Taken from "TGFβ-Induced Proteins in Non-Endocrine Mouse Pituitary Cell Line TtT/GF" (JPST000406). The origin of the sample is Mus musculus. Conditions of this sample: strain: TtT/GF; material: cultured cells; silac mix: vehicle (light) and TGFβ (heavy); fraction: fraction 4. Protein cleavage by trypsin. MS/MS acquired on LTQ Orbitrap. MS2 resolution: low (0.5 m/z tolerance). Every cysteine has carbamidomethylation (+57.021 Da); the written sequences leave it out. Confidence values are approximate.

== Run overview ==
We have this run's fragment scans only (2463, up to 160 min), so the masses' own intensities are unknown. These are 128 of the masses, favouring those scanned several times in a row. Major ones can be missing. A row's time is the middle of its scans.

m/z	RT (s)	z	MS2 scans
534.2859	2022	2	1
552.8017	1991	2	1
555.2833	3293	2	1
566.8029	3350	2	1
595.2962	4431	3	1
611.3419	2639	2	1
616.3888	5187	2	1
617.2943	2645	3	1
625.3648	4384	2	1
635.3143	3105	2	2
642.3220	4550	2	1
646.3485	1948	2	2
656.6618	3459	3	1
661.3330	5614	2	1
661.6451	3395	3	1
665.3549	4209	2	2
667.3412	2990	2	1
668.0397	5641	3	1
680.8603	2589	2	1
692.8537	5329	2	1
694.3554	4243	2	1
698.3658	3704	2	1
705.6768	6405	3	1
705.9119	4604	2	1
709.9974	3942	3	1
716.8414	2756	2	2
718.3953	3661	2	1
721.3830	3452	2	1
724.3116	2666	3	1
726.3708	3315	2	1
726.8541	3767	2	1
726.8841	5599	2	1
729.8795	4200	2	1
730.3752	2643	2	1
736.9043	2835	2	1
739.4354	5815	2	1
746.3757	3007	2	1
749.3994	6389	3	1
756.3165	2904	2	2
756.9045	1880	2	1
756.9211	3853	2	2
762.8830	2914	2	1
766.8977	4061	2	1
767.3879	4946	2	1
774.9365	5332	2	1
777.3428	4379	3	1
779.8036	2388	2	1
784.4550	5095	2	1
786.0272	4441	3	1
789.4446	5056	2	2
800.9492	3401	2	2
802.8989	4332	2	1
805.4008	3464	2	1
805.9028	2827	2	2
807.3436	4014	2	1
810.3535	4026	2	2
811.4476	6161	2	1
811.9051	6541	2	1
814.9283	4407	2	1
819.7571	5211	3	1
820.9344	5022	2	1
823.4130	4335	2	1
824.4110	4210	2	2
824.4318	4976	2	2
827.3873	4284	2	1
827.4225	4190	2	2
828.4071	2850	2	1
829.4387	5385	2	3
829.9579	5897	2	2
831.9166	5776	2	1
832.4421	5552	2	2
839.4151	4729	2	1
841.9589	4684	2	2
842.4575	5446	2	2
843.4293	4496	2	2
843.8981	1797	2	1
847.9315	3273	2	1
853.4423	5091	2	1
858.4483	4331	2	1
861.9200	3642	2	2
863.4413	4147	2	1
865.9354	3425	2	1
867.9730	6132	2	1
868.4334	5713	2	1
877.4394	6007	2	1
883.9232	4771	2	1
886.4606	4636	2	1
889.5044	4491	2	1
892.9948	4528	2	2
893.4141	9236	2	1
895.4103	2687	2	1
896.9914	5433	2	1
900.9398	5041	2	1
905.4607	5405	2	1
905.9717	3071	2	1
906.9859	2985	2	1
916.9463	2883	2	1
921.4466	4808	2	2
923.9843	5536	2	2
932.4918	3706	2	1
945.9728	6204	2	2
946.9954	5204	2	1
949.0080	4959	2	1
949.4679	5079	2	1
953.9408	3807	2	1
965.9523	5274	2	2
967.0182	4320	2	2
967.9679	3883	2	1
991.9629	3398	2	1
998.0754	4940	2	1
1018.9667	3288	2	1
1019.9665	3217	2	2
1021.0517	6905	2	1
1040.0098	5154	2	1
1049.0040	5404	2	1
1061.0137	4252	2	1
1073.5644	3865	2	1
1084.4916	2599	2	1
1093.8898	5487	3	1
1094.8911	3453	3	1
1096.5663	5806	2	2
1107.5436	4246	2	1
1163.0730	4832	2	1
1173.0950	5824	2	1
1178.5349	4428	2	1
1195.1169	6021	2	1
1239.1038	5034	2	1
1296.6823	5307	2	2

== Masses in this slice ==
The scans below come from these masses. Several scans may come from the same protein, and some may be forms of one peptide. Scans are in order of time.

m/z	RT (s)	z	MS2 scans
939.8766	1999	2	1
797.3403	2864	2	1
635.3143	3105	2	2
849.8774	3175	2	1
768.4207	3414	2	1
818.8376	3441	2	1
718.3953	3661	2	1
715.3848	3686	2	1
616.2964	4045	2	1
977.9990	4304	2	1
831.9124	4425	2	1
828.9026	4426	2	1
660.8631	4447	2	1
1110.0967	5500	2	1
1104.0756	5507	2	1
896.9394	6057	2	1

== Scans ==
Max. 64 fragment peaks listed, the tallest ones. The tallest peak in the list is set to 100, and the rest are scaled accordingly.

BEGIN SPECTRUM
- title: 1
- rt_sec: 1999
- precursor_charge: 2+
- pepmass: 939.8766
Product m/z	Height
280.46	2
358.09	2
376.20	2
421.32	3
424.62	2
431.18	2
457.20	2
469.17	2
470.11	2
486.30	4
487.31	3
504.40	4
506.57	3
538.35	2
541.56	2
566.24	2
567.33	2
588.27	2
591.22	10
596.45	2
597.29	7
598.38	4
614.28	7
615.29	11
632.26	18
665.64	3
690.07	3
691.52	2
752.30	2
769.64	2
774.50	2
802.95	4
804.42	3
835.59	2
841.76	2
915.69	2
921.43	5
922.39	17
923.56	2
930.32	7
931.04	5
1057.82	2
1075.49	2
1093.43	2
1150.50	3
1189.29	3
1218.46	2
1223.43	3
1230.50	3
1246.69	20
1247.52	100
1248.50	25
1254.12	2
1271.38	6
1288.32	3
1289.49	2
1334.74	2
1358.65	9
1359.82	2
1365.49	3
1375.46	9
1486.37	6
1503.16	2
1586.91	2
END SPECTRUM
Putative IDs:
- CNTQQPGCENVCYDK[Label:13C(6)] - 99%
Protein: Gap junction alpha-1 protein (Gja1, P23242)
Peaks accounted for: 431.18 is y3; 591.22 is y4; 804.42 is y6; 1093.43 is y8; 1150.50 is y9; 1247.52 is y10; 1375.46 is y11; 752.30 is y12²⁺; 802.95 is y13²⁺; 504.40 is b4; 632.26 is b5; 1189.29 is b10; 1288.32 is b11; 1230.50 is y10-NH3; 1358.65 is y11-NH3; 486.30 is b4-H2O; 614.28 is b5-H2O; 615.29 is b5-NH3; 1271.38 is b11-NH3; 931.04 is precursor-H2O²⁺; 1248.50 is y10+i; 1289.49 is b11+i; 1359.82 is y11-NH3+i

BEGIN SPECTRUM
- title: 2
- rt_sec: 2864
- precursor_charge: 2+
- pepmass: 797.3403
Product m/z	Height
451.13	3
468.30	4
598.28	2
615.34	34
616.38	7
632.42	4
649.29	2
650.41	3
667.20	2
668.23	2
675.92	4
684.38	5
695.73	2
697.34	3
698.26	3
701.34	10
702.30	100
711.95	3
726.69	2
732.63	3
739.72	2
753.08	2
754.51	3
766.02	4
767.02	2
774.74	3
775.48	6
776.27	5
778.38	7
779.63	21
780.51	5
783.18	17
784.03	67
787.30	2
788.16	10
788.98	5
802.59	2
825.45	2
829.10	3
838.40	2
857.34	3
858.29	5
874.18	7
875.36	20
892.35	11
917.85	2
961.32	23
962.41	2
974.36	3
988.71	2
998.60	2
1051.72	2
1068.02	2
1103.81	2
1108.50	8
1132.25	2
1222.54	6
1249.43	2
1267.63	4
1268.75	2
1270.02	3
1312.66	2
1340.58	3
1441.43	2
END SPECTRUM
Putative IDs:
- ENQNFCVPCYEK[Label:13C(6)] - 99%
Protein: Four and a half LIM domains protein 2 (Fhl2, O70433)
Peaks accounted for: 702.30 is y5; 961.32 is y7; 1108.50 is y8; 1222.54 is y9; 675.92 is y10²⁺; 892.35 is b7; 1441.43 is b11; 684.38 is y5-H2O; 468.30 is b4-H2O; 615.34 is b5-H2O; 875.36 is b7-NH3; 788.16 is precursor-H2O²⁺; 962.41 is y7+i

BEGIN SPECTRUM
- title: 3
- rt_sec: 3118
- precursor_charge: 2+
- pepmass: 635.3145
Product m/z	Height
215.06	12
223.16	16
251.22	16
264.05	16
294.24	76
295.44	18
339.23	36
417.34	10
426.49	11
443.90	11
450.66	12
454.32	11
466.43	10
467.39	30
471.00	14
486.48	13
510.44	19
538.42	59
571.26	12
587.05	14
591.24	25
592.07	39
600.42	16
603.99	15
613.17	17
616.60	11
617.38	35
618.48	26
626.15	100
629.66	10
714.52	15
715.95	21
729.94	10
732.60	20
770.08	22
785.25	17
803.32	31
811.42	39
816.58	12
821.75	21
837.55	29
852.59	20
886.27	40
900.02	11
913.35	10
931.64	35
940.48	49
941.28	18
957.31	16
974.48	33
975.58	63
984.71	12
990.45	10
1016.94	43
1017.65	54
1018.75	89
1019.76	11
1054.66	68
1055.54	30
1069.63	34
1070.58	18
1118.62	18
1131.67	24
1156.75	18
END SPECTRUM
Putative IDs:
- ISEECIAQWK[Label:13C(6)] - 99%
Protein: Tyrosine--tRNA ligase, cytoplasmic (Yars1, Q91WQ3)
Peaks accounted for: 339.23 is y2; 467.39 is y3; 538.42 is y4; 811.42 is y6; 940.48 is y7; 471.00 is y7²⁺; 1069.63 is y8; 1156.75 is y9; 803.32 is b7; 931.64 is b8; 714.52 is b6-H2O; 913.35 is b8-H2O; 626.15 is precursor-H2O²⁺; 941.28 is y7+i; 1070.58 is y8+i

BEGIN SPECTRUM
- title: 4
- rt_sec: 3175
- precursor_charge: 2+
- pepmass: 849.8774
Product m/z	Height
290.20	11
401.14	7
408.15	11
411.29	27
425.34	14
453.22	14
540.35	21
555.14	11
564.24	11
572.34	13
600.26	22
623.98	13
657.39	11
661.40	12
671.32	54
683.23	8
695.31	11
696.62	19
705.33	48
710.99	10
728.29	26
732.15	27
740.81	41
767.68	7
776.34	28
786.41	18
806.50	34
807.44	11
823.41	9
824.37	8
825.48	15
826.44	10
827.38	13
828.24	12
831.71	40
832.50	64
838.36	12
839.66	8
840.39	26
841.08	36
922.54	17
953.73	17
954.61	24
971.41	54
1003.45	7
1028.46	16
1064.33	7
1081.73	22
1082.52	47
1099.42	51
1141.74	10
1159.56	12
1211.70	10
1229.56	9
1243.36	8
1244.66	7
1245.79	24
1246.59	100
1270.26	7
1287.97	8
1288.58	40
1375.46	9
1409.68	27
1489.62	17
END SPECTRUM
Putative IDs:
- FAAYFQQGDMESNGK[Label:13C(6)] - 99%
Protein: Glucose-6-phosphate isomerase (Gpi, P06745)
Peaks accounted for: 411.29 is y4; 540.35 is y5; 671.32 is y6; 786.41 is y7; 971.41 is y9; 1099.42 is y10; 1246.59 is y11; 623.98 is y11²⁺; 1409.68 is y12; 705.33 is y12²⁺; 740.81 is y13²⁺; 776.34 is y14²⁺; 290.20 is b3; 453.22 is b4; 600.26 is b5; 728.29 is b6; 1028.46 is b9; 1159.56 is b10; 1288.58 is b11; 1375.46 is b12; 1489.62 is b13; 1082.52 is y10-NH3; 1229.56 is y11-NH3; 838.36 is b7-H2O; 425.34 is a4; 572.34 is a5; 841.08 is precursor-H2O²⁺

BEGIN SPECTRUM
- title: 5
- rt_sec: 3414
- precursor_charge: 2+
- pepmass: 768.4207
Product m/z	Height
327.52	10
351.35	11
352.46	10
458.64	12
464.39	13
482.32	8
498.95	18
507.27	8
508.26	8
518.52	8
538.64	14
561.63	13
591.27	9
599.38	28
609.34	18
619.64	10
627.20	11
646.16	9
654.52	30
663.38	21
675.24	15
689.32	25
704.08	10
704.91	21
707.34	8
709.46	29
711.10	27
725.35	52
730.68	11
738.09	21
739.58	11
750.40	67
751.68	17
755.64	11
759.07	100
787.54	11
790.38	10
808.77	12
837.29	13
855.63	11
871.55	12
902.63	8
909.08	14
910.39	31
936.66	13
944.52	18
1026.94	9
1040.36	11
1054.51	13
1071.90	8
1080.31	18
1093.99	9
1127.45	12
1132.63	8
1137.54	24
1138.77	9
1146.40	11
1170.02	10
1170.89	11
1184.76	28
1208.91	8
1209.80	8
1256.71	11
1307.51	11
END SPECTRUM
Putative IDs:
- LNVAEVTQSEIAQK[Label:13C(6)] - 99%
Protein: Alpha-parvin (Parva, Q9EPC1)
Peaks accounted for: 910.39 is y8; 855.63 is b8; 1184.76 is b11; 663.38 is y6-H2O; 609.34 is b6-NH3; 709.46 is b7-H2O; 1054.51 is b10-NH3; 759.07 is precursor-H2O²⁺

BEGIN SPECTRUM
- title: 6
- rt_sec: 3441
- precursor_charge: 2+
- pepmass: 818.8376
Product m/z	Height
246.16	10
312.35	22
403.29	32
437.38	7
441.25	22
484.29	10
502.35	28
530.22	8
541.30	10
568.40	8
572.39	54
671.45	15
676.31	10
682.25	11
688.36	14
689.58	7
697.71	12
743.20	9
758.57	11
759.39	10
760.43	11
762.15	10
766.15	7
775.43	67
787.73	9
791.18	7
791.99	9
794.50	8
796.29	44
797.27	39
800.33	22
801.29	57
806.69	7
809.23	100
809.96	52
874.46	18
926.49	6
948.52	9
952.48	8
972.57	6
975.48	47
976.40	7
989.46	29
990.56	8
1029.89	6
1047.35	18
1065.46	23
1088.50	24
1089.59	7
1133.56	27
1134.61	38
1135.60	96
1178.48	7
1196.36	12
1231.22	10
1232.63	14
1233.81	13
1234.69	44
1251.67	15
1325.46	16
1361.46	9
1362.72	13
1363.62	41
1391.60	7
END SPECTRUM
Putative IDs:
- CIEVCCGSVMEMR[Label:13C(6)] - 99%
Protein: Sodium/potassium-transporting ATPase subunit alpha-1 (Atp1a1, Q8VDN2)
Peaks accounted for: 312.35 is y2; 441.25 is y3; 572.39 is y4; 671.45 is y5; 758.57 is y6; 975.48 is y8; 1135.60 is y9; 568.40 is y9²⁺; 1234.69 is y10; 1363.62 is y11; 403.29 is b3; 502.35 is b4; 1065.46 is b9; 484.29 is b4-H2O; 948.52 is b8-H2O; 1178.48 is b10-H2O; 246.16 is a2; 794.50 is a6; 809.96 is precursor-H2O²⁺; 976.40 is y8+i

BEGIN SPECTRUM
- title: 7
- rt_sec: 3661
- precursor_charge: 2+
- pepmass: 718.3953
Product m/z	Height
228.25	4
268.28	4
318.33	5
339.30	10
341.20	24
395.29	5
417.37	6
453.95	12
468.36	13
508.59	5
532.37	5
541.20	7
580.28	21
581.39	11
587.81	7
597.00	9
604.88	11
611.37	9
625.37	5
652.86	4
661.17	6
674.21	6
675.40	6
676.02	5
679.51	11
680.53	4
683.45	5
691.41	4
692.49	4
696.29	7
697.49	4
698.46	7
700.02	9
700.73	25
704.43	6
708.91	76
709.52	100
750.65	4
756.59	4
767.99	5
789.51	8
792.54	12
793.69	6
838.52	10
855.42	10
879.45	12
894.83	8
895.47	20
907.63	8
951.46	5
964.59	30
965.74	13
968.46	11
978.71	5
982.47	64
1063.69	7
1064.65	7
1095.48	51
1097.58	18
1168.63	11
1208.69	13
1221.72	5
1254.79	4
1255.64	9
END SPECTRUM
Putative IDs:
- NLLLSGEQLEASR[Label:13C(6)] - 99%
Protein: Sideroflexin-3 (Sfxn3, Q91V61)
Peaks accounted for: 268.28 is y2; 339.30 is y3; 468.36 is y4; 838.52 is y7; 895.47 is y8; 982.47 is y9; 1095.48 is y10; 1208.69 is y11; 604.88 is y11²⁺; 228.25 is b2; 341.20 is b3; 541.20 is b5; 855.42 is b8; 968.46 is b9; 1097.58 is b10; 1168.63 is b11; 1255.64 is b12; 691.41 is y6-H2O; 580.28 is b6-H2O; 951.46 is b9-NH3; 708.91 is precursor-H2O²⁺

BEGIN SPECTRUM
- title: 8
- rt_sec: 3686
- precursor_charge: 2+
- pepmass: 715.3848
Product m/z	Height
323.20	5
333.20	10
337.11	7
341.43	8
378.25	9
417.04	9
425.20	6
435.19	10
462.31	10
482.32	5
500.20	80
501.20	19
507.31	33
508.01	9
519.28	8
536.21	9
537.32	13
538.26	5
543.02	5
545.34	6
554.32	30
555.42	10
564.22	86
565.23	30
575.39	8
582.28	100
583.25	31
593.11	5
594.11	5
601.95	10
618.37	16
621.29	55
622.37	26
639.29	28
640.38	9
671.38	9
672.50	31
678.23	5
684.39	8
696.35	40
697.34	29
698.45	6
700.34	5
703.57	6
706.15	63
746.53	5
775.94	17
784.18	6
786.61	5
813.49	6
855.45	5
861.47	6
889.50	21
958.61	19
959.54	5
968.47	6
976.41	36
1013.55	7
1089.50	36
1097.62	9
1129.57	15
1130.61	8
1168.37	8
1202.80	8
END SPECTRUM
Compared with scan 7, this peptide measures about 6.02 Da lighter. The peaks in common include scan 7's b3, b8, b9, b10 and b11. Moved by the same mass: scan 7's y3 to 333.20, y4 to 462.31, y8 to 889.50, y9 to 976.41, y10 to 1089.50.
Putative IDs:
- NLLLSGEQLEASR - 99%
Protein: Sideroflexin-3 (Sfxn3, Q91V61)
Peaks accounted for: 333.20 is y3; 462.31 is y4; 575.39 is y5; 417.04 is y7²⁺; 889.50 is y8; 976.41 is y9; 1089.50 is y10; 545.34 is y10²⁺; 1202.80 is y11; 601.95 is y11²⁺; 341.43 is b3; 855.45 is b8; 968.47 is b9; 1097.62 is b10; 1168.37 is b11; 323.20 is b3-H2O; 706.15 is precursor-H2O²⁺

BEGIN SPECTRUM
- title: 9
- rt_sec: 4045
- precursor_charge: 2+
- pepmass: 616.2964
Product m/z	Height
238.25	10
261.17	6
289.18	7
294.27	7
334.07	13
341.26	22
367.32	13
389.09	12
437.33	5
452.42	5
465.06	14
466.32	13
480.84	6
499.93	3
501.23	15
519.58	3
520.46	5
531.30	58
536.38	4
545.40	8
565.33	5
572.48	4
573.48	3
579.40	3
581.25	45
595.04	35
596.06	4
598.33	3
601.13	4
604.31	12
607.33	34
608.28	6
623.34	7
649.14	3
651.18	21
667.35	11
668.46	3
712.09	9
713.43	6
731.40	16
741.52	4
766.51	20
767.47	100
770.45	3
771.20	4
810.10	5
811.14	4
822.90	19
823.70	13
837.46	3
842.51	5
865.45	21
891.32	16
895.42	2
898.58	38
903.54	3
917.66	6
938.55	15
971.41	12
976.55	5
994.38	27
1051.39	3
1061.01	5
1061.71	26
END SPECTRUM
Putative IDs:
- GIYMWDVEGR[Label:13C(6)] - 99%
Protein: Ornithine aminotransferase, mitochondrial (Oat, P29758)
Peaks accounted for: 238.25 is y2; 367.32 is y3; 466.32 is y4; 581.25 is y5; 767.47 is y6; 898.58 is y7; 1061.71 is y8; 531.30 is y8²⁺; 334.07 is b3; 465.06 is b4; 651.18 is b5; 766.51 is b6; 865.45 is b7; 994.38 is b8; 1051.39 is b9; 976.55 is b8-H2O; 437.33 is a4; 623.34 is a5; 837.46 is a7; 607.33 is precursor-H2O²⁺

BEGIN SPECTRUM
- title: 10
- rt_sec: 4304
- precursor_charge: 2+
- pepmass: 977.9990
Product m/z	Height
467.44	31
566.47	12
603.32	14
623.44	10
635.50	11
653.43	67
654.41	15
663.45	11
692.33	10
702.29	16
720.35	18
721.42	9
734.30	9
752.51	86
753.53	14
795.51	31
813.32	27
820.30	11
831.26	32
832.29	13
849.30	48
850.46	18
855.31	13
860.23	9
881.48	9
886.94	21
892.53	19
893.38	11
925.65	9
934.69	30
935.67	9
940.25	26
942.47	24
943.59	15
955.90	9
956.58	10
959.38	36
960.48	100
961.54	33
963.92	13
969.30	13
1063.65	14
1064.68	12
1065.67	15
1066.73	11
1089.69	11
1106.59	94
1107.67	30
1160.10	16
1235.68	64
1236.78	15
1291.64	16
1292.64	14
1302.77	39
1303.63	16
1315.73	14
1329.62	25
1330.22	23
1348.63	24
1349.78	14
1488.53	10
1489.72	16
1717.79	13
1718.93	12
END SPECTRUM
Putative IDs:
- FVSCLLEQPEVSVTGAGR[Label:13C(6)] - 99%
Protein: Rab3 GTPase-activating protein catalytic subunit (Rab3gap1, Q80UJ7)
Peaks accounted for: 467.44 is y5; 566.47 is y6; 653.43 is y7; 752.51 is y8; 881.48 is y9; 1106.59 is y11; 1235.68 is y12; 1348.63 is y13; 855.31 is y16²⁺; 720.35 is b6; 849.30 is b7; 1302.77 is b11; 1717.79 is b16; 1089.69 is y11-NH3; 702.29 is b6-H2O; 831.26 is b7-H2O; 959.38 is b8-H2O; 960.48 is b8-NH3; 692.33 is a6; 969.30 is precursor-H2O²⁺; 654.41 is y7+i; 721.42 is b6+i; 753.53 is y8+i; 832.29 is b7-H2O+i; 850.46 is b7+i; 961.54 is b8-NH3+i; 1107.67 is y11+i; 1236.78 is y12+i; 1303.63 is b11+i; 1349.78 is y13+i; 1718.93 is b16+i

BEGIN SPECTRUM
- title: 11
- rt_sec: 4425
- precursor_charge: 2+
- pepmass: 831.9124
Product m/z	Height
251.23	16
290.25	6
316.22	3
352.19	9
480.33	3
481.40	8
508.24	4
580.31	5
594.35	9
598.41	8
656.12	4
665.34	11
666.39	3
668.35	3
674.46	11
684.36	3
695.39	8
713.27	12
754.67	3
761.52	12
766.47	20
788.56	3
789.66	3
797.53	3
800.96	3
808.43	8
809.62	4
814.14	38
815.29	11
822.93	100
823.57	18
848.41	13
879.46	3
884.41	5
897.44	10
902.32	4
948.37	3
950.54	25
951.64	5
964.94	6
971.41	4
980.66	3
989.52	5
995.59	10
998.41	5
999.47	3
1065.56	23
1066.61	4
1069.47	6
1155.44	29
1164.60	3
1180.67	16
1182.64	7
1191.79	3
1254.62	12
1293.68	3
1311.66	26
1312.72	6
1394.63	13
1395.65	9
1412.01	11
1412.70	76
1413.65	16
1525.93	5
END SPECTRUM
Putative IDs:
- HLTMDDLATALEGNR[Label:13C(6)] - 99%
Protein: Branched-chain-amino-acid aminotransferase, cytosolic (Bcat1, P24288)
Peaks accounted for: 481.40 is y4; 594.35 is y5; 665.34 is y6; 766.47 is y7; 950.54 is y9; 1065.56 is y10; 1180.67 is y11; 1412.70 is y13; 251.23 is b2; 598.41 is b5; 713.27 is b6; 897.44 is b8; 998.41 is b9; 1069.47 is b10; 1182.64 is b11; 1394.63 is y13-H2O; 580.31 is b5-H2O; 695.39 is b6-H2O; 808.43 is b7-H2O; 879.46 is b8-H2O; 1164.60 is b11-H2O; 352.19 is y3 or b3; 1311.66 is y12 or b12; 822.93 is precursor-H2O²⁺; 666.39 is y6+i; 809.62 is b7-H2O+i; 951.64 is y9+i; 999.47 is b9+i; 1066.61 is y10+i; 1413.65 is y13+i

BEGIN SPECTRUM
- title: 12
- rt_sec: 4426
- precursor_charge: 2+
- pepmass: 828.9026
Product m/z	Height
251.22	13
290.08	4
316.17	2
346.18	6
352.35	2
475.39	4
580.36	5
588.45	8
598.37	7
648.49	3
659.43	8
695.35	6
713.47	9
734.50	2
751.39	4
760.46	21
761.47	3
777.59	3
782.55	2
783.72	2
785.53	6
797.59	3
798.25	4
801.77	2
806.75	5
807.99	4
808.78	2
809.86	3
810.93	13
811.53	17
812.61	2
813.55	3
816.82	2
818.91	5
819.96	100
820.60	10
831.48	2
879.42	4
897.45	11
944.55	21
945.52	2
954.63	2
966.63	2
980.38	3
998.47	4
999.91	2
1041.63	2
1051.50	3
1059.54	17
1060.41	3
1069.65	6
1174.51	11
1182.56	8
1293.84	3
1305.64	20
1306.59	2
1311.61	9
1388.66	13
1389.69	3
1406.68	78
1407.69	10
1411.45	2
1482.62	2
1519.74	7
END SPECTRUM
Against scan 11, the neutral mass is about 6.02 Da lighter. Recurring here: scan 11's b2, b5, b6, b8, b9, b10 and b11. Moved by the same mass: that scan's y4 to 475.39, y5 to 588.45, y6 to 659.43, y7 to 760.46, y9 to 944.55.
Putative IDs:
- HLTMDDLATALEGNR - 99%
Protein: Branched-chain-amino-acid aminotransferase, cytosolic (Bcat1, P24288)
Peaks accounted for: 346.18 is y3; 475.39 is y4; 588.45 is y5; 659.43 is y6; 760.46 is y7; 831.48 is y8; 944.55 is y9; 1059.54 is y10; 1174.51 is y11; 1305.64 is y12; 1406.68 is y13; 1519.74 is y14; 251.22 is b2; 598.37 is b5; 713.47 is b6; 897.45 is b8; 998.47 is b9; 1069.65 is b10; 1182.56 is b11; 1311.61 is b12; 1482.62 is b14; 813.55 is y8-H2O; 1388.66 is y13-H2O; 751.39 is y14-H2O²⁺; 580.36 is b5-H2O; 695.35 is b6-H2O; 879.42 is b8-H2O; 1051.50 is b10-H2O; 819.96 is precursor-H2O²⁺; 761.47 is y7+i; 945.52 is y9+i; 1060.41 is y10+i; 1306.59 is y12+i; 1407.69 is y13+i

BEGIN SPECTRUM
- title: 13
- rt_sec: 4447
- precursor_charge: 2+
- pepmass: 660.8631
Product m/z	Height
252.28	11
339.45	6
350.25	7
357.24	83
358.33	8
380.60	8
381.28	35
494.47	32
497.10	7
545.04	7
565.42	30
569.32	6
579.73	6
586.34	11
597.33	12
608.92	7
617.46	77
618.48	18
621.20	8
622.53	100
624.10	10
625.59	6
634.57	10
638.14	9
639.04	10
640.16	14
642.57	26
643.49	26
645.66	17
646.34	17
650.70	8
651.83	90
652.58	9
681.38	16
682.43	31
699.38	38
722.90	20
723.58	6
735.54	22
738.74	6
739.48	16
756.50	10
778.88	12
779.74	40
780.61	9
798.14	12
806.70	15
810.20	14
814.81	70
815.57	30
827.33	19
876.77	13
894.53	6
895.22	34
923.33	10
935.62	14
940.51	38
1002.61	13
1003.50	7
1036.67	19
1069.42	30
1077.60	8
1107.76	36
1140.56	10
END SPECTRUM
Putative IDs:
- NVATEALGALEAR[Label:13C(6)] - 99%
Protein: Receptor expression-enhancing protein 6 (Reep6, Q9JM62)
Peaks accounted for: 252.28 is y2; 381.28 is y3; 494.47 is y4; 565.42 is y5; 622.53 is y6; 735.54 is y7; 806.70 is y8; 935.62 is y9; 1036.67 is y10; 1107.76 is y11; 586.34 is b6; 699.38 is b7; 756.50 is b8; 827.33 is b9; 940.51 is b10; 1140.56 is b12; 569.32 is b6-NH3; 681.38 is b7-H2O; 682.43 is b7-NH3; 739.48 is b8-NH3; 651.83 is precursor-H2O²⁺

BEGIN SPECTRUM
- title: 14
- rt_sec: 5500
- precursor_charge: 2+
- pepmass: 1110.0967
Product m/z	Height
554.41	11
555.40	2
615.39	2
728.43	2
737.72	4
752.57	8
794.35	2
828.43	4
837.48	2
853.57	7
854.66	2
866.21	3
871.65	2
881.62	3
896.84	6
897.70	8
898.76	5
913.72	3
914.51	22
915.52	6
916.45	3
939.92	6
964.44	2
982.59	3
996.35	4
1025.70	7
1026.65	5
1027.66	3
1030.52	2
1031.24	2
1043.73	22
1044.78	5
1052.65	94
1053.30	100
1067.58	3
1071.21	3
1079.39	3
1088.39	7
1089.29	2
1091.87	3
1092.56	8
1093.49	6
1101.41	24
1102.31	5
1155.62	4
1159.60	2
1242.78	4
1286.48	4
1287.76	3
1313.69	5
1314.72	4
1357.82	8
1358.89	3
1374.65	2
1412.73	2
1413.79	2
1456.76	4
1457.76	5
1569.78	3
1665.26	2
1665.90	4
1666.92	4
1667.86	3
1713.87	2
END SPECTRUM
Putative IDs:
- DLLFGSIVAMEEPTR[Label:13C(6)]PIYR[Label:13C(6)] - 99%
Protein: Chondroitin sulfate proteoglycan 4 (Cspg4, Q8VHY0)
Peaks accounted for: 554.41 is y4; 914.51 is y7; 1043.73 is y8; 866.21 is y15²⁺; 1052.65 is y18²⁺; 1665.90 is b15; 897.70 is y7-NH3; 1025.70 is y8-H2O; 1155.62 is y9-NH3; 1357.82 is y11-NH3; 1456.76 is y12-NH3; 615.39 is b6-H2O; 728.43 is b7-H2O; 1287.76 is b12-H2O; 1101.41 is precursor-H2O²⁺; 555.40 is y4+i; 898.76 is y7-NH3+i; 915.52 is y7+i; 1044.78 is y8+i; 1358.89 is y11-NH3+i; 1666.92 is b15+i

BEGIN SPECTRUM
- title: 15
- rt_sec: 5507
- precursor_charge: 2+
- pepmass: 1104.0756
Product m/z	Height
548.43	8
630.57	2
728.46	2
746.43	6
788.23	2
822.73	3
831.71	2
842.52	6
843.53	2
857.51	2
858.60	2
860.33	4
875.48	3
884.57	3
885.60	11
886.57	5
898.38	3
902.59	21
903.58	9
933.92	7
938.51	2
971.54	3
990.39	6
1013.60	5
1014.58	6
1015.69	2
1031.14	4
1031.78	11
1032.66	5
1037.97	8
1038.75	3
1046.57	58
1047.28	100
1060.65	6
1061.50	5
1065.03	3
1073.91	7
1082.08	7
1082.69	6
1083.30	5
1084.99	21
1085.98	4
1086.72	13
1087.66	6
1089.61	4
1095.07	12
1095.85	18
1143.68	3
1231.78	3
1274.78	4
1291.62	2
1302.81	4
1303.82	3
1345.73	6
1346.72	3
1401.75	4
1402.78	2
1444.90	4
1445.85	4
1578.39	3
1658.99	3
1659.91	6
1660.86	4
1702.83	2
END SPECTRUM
Compared with scan 14, the neutral mass is about 12.04 Da lighter. Moved by the same mass, divided by the ion's charge: that scan's y7 to 902.59, y8 to 1031.78, y18²⁺ to 1046.57.
Putative IDs:
- DLLFGSIVAMEEPTRPIYR - 99%
Protein: Chondroitin sulfate proteoglycan 4 (Cspg4, Q8VHY0)
Peaks accounted for: 548.43 is y4; 902.59 is y7; 1031.78 is y8; 1291.62 is y10; 1046.57 is y18²⁺; 746.43 is b7; 1402.78 is b13; 1659.91 is b15; 884.57 is y7-H2O; 885.60 is y7-NH3; 1013.60 is y8-H2O; 1014.58 is y8-NH3; 1143.68 is y9-NH3; 1345.73 is y11-NH3; 728.46 is b7-H2O; 1095.07 is precursor-H2O²⁺; 1095.85 is precursor-NH3²⁺; 886.57 is y7-NH3+i; 903.58 is y7+i; 1015.69 is y8-NH3+i; 1032.66 is y8+i; 1346.72 is y11-NH3+i; 1660.86 is b15+i

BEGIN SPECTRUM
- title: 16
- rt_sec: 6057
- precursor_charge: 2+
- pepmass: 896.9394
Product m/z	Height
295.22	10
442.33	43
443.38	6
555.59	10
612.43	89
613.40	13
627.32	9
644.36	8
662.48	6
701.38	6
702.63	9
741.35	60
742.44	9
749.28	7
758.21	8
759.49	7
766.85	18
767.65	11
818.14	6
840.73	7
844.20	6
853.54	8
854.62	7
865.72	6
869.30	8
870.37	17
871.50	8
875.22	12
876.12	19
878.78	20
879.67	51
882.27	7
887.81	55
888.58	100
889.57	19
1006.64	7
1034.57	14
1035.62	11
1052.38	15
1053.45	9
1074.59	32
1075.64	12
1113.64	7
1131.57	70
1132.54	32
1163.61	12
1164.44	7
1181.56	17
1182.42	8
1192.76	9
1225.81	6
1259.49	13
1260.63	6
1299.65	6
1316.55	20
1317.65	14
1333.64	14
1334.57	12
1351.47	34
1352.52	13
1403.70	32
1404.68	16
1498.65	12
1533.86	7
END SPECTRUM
Putative IDs:
- LFESGQGWFEGLFNR[Label:13C(6)] - 99%
Protein: MLV-related proviral Env polyprotein (P10404) (or a close relative)
Peaks accounted for: 295.22 is y2; 442.33 is y3; 555.59 is y4; 612.43 is y5; 741.35 is y6; 888.58 is y7; 1074.59 is y8; 1131.57 is y9; 1259.49 is y10; 1316.55 is y11; 1403.70 is y12; 702.63 is y12²⁺; 766.85 is y13²⁺; 840.73 is y14²⁺; 662.48 is b6; 1052.38 is b9; 1181.56 is b10; 1351.47 is b12; 1498.65 is b13; 1113.64 is y9-H2O; 1299.65 is y11-NH3; 644.36 is b6-H2O; 701.38 is b7-H2O; 1034.57 is b9-H2O; 1163.61 is b10-H2O; 1333.64 is b12-H2O; 887.81 is precursor-H2O²⁺; 443.38 is y3+i; 613.40 is y5+i; 742.44 is y6+i; 889.57 is y7+i; 1035.62 is b9-H2O+i; 1053.45 is b9+i; 1075.64 is y8+i; 1132.54 is y9+i; 1182.42 is b10+i; 1260.63 is y10+i; 1317.65 is y11+i; 1334.57 is b12-H2O+i; 1352.52 is b12+i; 1404.68 is y12+i

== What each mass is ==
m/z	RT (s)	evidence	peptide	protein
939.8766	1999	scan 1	CNTQQPGCENVCYDK[Label:13C(6)]	Gja1
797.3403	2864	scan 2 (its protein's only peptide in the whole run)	ENQNFCVPCYEK[Label:13C(6)]	Fhl2 (rests on one peptide)
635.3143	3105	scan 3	ISEECIAQWK[Label:13C(6)]	Yars1
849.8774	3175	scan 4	FAAYFQQGDMESNGK[Label:13C(6)]	Gpi
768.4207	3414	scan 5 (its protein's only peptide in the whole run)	LNVAEVTQSEIAQK[Label:13C(6)]	Parva (rests on one peptide)
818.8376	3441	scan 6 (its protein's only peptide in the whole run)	CIEVCCGSVMEMR[Label:13C(6)]	Atp1a1 (rests on one peptide)
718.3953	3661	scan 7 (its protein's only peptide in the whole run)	NLLLSGEQLEASR[Label:13C(6)]	Sfxn3 (rests on one peptide)
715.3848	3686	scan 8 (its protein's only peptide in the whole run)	NLLLSGEQLEASR	Sfxn3 (rests on one peptide)
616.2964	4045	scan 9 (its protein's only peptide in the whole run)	GIYMWDVEGR[Label:13C(6)]	Oat (rests on one peptide)
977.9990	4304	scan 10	FVSCLLEQPEVSVTGAGR[Label:13C(6)]	Rab3gap1
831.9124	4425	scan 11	HLTMDDLATALEGNR[Label:13C(6)]	Bcat1
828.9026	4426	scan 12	HLTMDDLATALEGNR	Bcat1
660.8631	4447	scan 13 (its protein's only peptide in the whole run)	NVATEALGALEAR[Label:13C(6)]	Reep6 (rests on one peptide)
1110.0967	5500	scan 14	DLLFGSIVAMEEPTR[Label:13C(6)]PIYR[Label:13C(6)]	Cspg4
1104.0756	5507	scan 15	DLLFGSIVAMEEPTRPIYR	Cspg4
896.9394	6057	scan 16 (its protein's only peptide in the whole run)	LFESGQGWFEGLFNR[Label:13C(6)]	MLV-related proviral Env polyprotein (P10404) (or a close relative) (rests on one peptide)